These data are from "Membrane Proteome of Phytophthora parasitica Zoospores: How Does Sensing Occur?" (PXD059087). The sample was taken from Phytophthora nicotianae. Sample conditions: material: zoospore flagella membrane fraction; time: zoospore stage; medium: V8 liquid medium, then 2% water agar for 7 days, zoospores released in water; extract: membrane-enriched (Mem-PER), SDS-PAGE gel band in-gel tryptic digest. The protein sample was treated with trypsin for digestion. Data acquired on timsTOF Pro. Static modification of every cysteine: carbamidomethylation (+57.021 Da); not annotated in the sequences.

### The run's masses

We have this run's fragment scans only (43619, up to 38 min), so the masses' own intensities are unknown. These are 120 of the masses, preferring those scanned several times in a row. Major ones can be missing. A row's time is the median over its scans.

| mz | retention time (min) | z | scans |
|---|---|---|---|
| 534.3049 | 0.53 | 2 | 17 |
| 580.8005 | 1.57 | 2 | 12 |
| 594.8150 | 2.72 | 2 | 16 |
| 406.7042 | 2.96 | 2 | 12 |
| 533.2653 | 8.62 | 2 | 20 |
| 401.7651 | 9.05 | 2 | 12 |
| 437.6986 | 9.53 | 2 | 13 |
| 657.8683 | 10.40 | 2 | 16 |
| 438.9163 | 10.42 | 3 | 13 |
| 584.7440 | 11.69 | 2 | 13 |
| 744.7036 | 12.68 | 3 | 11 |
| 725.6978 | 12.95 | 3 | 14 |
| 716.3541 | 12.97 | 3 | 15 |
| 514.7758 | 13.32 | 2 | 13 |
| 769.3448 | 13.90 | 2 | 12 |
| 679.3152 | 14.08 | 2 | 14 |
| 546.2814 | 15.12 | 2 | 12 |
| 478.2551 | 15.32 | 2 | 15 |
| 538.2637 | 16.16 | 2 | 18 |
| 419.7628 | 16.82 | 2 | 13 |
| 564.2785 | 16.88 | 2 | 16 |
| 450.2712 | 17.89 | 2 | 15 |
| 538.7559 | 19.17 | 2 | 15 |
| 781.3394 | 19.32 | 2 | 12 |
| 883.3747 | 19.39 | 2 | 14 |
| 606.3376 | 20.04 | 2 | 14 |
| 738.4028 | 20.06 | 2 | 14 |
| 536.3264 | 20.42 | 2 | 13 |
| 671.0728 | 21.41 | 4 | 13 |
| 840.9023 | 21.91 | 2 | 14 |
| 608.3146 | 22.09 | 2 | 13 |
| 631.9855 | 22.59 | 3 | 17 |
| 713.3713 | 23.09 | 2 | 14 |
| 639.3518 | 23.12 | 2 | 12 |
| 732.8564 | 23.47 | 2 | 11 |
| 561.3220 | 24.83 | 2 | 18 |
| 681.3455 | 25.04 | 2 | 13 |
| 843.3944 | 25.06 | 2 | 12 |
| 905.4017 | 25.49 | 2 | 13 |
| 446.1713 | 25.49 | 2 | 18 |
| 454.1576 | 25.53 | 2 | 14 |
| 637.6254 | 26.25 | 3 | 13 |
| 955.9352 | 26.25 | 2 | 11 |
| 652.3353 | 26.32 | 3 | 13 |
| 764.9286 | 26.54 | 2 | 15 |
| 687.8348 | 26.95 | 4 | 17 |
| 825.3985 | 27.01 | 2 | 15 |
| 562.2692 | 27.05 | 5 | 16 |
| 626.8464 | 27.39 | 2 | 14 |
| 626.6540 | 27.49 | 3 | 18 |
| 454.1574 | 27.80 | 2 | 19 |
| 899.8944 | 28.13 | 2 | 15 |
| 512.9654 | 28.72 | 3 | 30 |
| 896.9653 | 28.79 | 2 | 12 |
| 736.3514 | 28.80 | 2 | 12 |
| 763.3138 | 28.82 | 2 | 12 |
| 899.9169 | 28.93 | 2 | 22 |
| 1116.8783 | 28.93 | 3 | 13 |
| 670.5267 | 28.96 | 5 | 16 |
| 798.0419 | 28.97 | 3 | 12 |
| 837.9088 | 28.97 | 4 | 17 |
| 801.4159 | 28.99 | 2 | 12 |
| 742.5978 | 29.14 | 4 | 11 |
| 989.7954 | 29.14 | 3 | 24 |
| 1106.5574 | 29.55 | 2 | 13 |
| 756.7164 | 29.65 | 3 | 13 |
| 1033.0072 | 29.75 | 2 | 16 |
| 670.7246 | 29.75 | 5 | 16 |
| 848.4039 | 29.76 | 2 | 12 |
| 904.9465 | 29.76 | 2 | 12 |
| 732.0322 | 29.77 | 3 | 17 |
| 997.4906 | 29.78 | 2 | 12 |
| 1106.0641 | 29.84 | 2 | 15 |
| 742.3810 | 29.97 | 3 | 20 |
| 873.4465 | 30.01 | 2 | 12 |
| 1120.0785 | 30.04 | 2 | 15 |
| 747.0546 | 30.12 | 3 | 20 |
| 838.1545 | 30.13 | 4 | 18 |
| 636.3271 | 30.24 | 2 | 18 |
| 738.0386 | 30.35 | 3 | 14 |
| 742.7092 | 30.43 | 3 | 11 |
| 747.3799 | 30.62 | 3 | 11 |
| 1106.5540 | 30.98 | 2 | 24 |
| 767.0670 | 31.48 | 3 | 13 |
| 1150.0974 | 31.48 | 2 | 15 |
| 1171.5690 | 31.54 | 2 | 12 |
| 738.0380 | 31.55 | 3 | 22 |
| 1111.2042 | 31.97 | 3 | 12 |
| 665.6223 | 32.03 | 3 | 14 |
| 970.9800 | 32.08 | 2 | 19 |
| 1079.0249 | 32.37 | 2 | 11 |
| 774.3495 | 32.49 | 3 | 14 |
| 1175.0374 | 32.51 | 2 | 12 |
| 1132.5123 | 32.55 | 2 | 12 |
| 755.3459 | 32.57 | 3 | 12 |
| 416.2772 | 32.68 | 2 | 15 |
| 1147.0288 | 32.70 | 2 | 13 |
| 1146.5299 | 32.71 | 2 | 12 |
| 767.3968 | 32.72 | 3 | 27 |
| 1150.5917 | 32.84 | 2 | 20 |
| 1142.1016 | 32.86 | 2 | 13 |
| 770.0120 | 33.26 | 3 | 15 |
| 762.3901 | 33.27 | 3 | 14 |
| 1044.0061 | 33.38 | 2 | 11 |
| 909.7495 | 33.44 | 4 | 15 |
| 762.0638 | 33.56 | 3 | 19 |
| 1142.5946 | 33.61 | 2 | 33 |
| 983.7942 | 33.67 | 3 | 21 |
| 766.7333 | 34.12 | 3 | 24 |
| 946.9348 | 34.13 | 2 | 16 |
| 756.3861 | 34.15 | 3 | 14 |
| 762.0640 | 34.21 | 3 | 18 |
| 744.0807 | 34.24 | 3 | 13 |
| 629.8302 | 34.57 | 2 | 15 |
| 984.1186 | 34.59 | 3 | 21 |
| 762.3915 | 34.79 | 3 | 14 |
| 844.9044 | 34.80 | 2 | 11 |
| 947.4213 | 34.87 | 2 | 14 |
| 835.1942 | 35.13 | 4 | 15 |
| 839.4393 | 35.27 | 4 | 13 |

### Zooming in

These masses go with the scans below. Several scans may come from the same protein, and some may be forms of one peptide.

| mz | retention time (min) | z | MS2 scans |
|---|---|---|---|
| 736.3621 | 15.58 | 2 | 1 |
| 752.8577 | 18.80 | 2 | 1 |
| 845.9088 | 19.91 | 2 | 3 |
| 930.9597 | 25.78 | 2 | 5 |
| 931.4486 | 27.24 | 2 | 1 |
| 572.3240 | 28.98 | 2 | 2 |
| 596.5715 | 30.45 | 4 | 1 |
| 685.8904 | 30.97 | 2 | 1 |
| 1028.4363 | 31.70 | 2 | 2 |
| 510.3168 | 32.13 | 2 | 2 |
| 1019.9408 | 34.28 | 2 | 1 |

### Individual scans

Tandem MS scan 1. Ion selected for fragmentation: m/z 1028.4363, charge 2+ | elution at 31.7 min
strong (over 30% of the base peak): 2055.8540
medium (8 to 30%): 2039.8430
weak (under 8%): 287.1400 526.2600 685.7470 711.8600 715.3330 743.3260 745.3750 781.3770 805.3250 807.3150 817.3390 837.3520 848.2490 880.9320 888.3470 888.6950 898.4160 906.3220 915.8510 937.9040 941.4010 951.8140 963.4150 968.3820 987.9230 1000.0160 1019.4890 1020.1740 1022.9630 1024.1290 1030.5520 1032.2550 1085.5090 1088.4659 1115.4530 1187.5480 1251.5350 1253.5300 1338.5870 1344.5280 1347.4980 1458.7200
Best hit: LDWM(+15.99)NEYFGGN(+0.98)GETSYR [tentative] or LDW(+15.99)MNEYFGGN(+0.98)GETSYR [doubtful]
Positional isomers that this scan does not fully resolve.
Explained peaks, taking the likeliest candidate:
parent: 2055.85
y9: 941.40
y10: 1088.47
y11: 1251.54
b8: 1115.45
b6: 805.33
b7: 968.38
y4: 526.26
b11: 1344.53

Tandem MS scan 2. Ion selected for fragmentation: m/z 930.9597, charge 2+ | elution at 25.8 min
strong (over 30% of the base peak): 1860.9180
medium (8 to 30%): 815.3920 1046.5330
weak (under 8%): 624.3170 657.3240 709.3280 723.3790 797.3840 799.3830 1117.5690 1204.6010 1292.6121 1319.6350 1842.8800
Best hit: IGVSNADSAPPEVNSFTR [fairly confident]
Explained peaks:
parent: 1860.92
y9: 1046.53
b9: 815.39
b9-H2O: 797.38
y5: 624.32
y11: 1204.60
b7: 657.32
y12: 1319.64
y6: 723.38
y10: 1117.57

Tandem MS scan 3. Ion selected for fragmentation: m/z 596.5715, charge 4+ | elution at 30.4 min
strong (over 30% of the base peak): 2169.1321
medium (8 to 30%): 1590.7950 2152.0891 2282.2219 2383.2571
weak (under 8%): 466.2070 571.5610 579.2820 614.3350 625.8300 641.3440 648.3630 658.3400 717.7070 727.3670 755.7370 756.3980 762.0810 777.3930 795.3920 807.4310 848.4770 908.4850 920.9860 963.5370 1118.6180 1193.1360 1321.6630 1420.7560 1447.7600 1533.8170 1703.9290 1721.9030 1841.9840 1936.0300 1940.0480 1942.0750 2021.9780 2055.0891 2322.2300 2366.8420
Best hit: TLNDVHIGLVADQVIHTHWSK [confident]
Explained peaks:
y19: 2169.13
y20: 2282.22
y19-NH3: 2152.09
parent: 2383.26
y18: 2055.09
y17: 1940.05
y11: 1321.66
y15: 1703.93
y6: 795.39
y13: 1533.82
y16++: 920.99
y16+++: 614.34
y5: 658.34
y12: 1420.76
internal NDVH: 466.21
y6-H2O: 777.39
y7: 908.49
y10++: 625.83
b9: 963.54

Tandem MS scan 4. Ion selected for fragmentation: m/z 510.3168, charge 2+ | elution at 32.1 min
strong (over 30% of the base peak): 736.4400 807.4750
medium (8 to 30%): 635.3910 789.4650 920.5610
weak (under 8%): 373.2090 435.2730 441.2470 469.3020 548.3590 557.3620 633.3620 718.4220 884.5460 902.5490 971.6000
Best hit: VLATSILFR [confident]
Explained peaks:
y7: 807.48
y6: 736.44
y5: 635.39
y8: 920.56
y7-H2O: 789.47
y8-H2O: 902.55
y4: 548.36
y6-H2O: 718.42
y3: 435.27
internal LATS: 373.21

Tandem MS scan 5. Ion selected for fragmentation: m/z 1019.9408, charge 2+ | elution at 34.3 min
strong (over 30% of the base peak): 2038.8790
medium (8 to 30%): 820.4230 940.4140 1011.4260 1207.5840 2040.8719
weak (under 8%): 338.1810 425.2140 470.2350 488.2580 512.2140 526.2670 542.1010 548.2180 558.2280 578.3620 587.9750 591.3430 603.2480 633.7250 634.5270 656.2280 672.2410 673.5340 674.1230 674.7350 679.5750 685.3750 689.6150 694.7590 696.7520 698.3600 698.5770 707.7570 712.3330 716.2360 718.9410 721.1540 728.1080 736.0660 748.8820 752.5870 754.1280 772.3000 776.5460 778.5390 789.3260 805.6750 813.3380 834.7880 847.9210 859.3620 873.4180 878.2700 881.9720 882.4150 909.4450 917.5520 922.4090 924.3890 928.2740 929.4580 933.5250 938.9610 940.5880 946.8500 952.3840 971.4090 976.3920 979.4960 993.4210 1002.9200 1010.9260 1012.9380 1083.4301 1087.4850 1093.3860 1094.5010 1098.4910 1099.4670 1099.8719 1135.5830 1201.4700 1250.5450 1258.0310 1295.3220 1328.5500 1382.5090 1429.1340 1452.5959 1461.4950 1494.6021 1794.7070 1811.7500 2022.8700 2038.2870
Best hit: LDWMNEYFGGNGETSYR [fairly confident]
Explained peaks:
parent-NH3++: 1011.43
y9: 940.41
y10: 1087.49
y6: 712.33
y11: 1250.55
b7: 952.38
b6: 789.33
y4: 526.27
y9-H2O: 922.41
parent-H2O++: 1010.93
a7: 924.39
y3: 425.21
b6-NH3: 772.30
y2: 338.18
b8: 1099.47

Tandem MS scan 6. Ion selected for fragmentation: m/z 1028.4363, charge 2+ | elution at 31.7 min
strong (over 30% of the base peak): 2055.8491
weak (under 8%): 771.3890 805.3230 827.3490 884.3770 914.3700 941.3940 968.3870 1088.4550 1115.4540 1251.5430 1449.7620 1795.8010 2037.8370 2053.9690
Best hit: LDWM(+15.99)NEYFGGN(+0.98)GETSYR [leaning] or LDW(+15.99)MNEYFGGN(+0.98)GETSYR [doubtful]
Positional isomers that this scan does not fully resolve.
Explained peaks, taking the likeliest candidate:
parent: 2055.85
y9: 941.39
y10: 1088.46
b6: 805.32
b7: 968.39
y15++: 914.37
b8: 1115.45
y8: 884.38
y7: 827.35
y11: 1251.54

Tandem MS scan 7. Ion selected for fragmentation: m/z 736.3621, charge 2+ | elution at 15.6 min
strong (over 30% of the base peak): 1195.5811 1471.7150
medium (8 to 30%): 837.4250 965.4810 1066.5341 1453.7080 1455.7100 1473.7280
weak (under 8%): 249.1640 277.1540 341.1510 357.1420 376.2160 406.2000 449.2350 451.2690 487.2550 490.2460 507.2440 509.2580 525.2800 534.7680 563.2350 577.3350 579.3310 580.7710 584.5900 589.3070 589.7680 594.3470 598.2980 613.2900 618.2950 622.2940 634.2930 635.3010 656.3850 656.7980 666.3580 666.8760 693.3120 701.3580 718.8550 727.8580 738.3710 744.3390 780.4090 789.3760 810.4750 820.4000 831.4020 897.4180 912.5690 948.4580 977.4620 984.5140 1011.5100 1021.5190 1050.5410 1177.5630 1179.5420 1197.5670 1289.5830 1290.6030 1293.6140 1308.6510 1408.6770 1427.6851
Best hit: YIETQGNSQYLR [confident]
Explained peaks:
y10: 1195.58
y7: 837.43
y9: 1066.53
y8: 965.48
y6: 780.41
y10++: 598.30
b3: 406.20
y5: 666.36
y11: 1308.65
b5: 635.30
y3: 451.27
y10-NH3++: 589.77
y10-H2O: 1177.56
y7-NH3: 820.40
y8-NH3: 948.46
y4: 579.33
b2: 277.15
b4: 507.24
parent-NH3++: 727.86
a2: 249.16

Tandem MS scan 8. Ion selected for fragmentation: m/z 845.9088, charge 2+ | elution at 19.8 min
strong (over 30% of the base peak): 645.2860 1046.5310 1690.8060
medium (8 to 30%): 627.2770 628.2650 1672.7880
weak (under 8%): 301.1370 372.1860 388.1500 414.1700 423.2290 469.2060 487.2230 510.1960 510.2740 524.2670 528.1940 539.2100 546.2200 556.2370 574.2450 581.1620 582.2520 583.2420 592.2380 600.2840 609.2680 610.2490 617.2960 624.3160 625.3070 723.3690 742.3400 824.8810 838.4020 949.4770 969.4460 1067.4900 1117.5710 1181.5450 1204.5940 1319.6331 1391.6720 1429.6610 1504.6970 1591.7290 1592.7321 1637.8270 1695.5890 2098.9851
Relative to scan 2, this peptide measures about 170.10 Da lighter. The peaks in common include that scan's y5, y6, y9, y10, y11 and y12. Shifted by that mass: scan 2's b7 to 487.22 (b5 here), b9 to 645.29 (b7 here).
Best hit: VSNADSAPPEVNSFTR [confident]
Explained peaks:
y9: 1046.53
parent: 1690.81
b7: 645.29
b7-NH3: 628.27
b7-H2O: 627.28
y10: 1117.57
y8: 949.48
b6-H2O: 556.24
y5: 624.32
b6: 574.25
b5: 487.22
y11: 1204.59
y12: 1319.63
internal SNAD: 388.15
y6: 723.37
b11: 1067.49
y3: 423.23
y15 iso1: 1592.73
b4: 372.19
y4: 510.27
b5-H2O: 469.21
b12: 1181.55
b8: 742.34
y14: 1504.70
y15: 1591.73

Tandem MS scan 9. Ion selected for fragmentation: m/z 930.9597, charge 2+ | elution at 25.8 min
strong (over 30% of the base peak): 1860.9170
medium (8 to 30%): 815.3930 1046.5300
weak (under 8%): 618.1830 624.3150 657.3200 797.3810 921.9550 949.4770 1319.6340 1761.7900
Same precursor as scan 2 and at about the same time. Recurring here: that scan's b7, b9, y5, y9 and y12.
Best hit: IGVSNADSAPPEVNSFTR [fairly confident]
Explained peaks:
parent: 1860.92
y9: 1046.53
b9: 815.39
b9-H2O: 797.38
y5: 624.32
y12: 1319.63
parent-H2O++: 921.96
b7: 657.32
y8: 949.48

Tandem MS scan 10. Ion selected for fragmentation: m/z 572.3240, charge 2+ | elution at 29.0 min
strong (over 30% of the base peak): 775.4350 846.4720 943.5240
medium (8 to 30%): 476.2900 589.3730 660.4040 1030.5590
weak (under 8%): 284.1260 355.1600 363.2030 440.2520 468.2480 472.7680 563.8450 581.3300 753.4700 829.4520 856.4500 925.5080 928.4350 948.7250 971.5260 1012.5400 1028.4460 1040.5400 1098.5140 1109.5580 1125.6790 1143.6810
Best hit: LSPADALLSTR [confident]
Explained peaks:
y9: 943.52
y7: 775.44
y8: 846.47
y10: 1030.56
y5: 589.37
y6: 660.40
y4: 476.29
y9-H2O: 925.51
y3: 363.20
internal PADAL: 468.25
internal PAD: 284.13
y8-NH3: 829.45
y10-H2O: 1012.54
internal PADALL: 581.33

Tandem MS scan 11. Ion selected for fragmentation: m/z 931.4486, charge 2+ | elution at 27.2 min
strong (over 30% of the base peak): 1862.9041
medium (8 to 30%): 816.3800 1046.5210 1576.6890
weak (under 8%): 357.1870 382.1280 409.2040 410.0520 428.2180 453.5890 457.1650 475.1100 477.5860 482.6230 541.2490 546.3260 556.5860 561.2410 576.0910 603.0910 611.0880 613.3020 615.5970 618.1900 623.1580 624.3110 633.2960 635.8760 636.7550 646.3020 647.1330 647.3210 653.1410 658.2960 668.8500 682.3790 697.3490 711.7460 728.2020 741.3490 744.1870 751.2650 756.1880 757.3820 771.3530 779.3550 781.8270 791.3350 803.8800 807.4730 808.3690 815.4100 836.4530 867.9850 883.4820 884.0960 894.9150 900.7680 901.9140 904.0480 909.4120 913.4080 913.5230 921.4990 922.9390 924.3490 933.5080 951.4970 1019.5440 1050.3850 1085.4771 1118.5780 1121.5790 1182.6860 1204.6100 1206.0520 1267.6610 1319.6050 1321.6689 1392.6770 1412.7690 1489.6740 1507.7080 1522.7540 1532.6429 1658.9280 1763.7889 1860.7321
Best hit: IGVSN(+0.98)ADSAPPEVNSFTR [doubtful]
Explained peaks:
y9: 1046.52
b9: 816.38
b7: 658.30
parent-NH3++: 922.94
b10: 913.41
y11: 1204.61
y12: 1319.61
y5: 624.31

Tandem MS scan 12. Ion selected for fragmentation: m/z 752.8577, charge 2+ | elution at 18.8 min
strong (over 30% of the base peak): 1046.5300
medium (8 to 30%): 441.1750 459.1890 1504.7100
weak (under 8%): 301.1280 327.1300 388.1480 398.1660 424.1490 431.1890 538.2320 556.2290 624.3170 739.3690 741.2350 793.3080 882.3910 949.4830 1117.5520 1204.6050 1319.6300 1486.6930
Compared with scan 8, this peptide measures about 186.10 Da lighter. Recurring here: scan 8's y5, y8, y9, y10, y11 and y12. Moved by the same mass: that scan's b6 to 388.15 (b4 here), b7 to 459.19 (b5 here), b8 to 556.23 (b6 here).
Best hit: NADSAPPEVNSFTR [fairly confident]
Explained peaks:
y9: 1046.53
parent: 1504.71
b5-H2O: 441.18
b5: 459.19
y11: 1204.61
y8: 949.48
y10: 1117.55
y12: 1319.63
b4: 388.15
y5: 624.32
b6: 556.23
a5: 431.19
b6-H2O: 538.23

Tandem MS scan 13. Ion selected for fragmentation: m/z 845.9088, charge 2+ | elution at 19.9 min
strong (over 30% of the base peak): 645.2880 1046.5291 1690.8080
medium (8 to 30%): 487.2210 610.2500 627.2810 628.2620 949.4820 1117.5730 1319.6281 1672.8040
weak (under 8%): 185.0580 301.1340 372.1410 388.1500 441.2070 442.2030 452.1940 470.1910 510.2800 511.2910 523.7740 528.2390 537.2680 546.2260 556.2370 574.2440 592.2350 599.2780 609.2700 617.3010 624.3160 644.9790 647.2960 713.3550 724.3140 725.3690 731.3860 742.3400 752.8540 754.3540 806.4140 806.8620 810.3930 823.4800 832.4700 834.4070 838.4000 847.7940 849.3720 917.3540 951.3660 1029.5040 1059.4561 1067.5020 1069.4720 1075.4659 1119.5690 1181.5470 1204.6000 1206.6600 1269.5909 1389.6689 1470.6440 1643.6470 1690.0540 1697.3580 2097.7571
Same precursor as scan 8 and at about the same time. Shared peaks include scan 8's b11, b12, y5, y8, y9, y10, y11 and y12.
Best hit: VSNADSAPPEVNSFTR [confident]
Explained peaks:
y9: 1046.53
parent: 1690.81
b7: 645.29
b7-NH3: 628.26
y8: 949.48
b7-H2O: 627.28
y12: 1319.63
b5: 487.22
y10: 1117.57
y9++: 523.77
b6: 574.24
y5: 624.32
y11: 1204.60
b6-H2O: 556.24
y14++: 752.85
internal SNAD: 388.15
b8: 742.34
b11: 1067.50
b5-NH3: 470.19
b12: 1181.55
b8-H2O: 724.31
internal PPEVN: 537.27
y7-H2O: 834.41
y9-NH3: 1029.50

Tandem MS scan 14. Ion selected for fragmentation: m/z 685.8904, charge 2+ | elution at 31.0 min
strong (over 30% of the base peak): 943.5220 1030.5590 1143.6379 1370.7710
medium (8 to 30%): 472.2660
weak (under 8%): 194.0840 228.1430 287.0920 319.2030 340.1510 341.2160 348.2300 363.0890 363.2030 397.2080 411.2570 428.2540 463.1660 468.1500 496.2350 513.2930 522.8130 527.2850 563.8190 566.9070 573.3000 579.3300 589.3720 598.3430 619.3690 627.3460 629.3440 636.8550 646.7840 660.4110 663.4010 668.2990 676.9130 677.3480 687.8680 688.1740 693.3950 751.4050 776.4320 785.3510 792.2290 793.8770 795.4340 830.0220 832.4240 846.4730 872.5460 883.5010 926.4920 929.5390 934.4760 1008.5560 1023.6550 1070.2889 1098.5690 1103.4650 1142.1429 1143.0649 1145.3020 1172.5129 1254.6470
Relative to scan 10, the neutral mass is about 227.13 Da heavier. Shared peaks include scan 10's y3, y5, y6, y8, y9 and y10.
Best hit: VQLSPADALLSTR [confident]
Explained peaks:
y9: 943.52
y10: 1030.56
parent: 1370.77
y11: 1143.64
y9++: 472.27
b4: 428.25
y6: 660.41
b10: 1008.56
y9-NH3: 926.49
y11-NH3++: 563.82
b3: 341.22
y12-H2O++: 627.35
y8: 846.47
y3: 363.20
y12-NH3: 1254.65
y5: 589.37

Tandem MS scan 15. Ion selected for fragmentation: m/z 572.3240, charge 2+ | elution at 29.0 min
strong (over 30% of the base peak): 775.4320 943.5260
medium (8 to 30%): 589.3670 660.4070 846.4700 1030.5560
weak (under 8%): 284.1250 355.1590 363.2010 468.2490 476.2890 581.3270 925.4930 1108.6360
Same precursor as scan 10 and at about the same time. The peaks in common include scan 10's y3, y4, y5, y6, y7, y8, y9 and y10.
Best hit: LSPADALLSTR [confident]
Explained peaks:
y9: 943.53
y7: 775.43
y8: 846.47
y10: 1030.56
y5: 589.37
y6: 660.41
y4: 476.29
internal PADAL: 468.25
y3: 363.20
internal PAD: 284.13

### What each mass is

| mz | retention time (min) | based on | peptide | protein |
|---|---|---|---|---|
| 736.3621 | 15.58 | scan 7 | YIETQGNSQYLR | Uncharacterized protein (W2I605) |
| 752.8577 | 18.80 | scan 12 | NADSAPPEVNSFTR | Uncharacterized protein (W2I605) |
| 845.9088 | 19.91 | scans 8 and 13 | VSNADSAPPEVNSFTR | Uncharacterized protein (W2I605) |
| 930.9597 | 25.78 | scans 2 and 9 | IGVSNADSAPPEVNSFTR | Uncharacterized protein (W2I605) |
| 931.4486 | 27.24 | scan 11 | IGVSN(+0.98)ADSAPPEVNSFTR (only a guess) | Uncharacterized protein (W2I605), if the peptide is right |
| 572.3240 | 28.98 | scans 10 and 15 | LSPADALLSTR | Uncharacterized protein (W2I605) |
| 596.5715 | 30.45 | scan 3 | TLNDVHIGLVADQVIHTHWSK | Uncharacterized protein (W2I605) |
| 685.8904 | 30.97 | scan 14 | VQLSPADALLSTR | Uncharacterized protein (W2I605) |
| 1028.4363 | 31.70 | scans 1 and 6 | LDWM(+15.99)NEYFGGN(+0.98)GETSYR (uncertain) | Uncharacterized protein (W2I605), if the peptide is right |
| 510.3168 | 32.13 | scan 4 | VLATSILFR | Uncharacterized protein (W2I605) |
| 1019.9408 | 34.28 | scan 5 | LDWMNEYFGGNGETSYR | Uncharacterized protein (W2I605) |

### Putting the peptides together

- Scans 2, 3, 4, 5, 7, 8, 9, 10, 12, 13, 14 and 15: 9 peptides of Uncharacterized protein (L916_17305, W2I605). These scans cover residues 252-263, 602-619, 639-651, 660-668, 704-724 and 730-746 of its 763 residues. Scans 1, 6 and 11 may belong here too.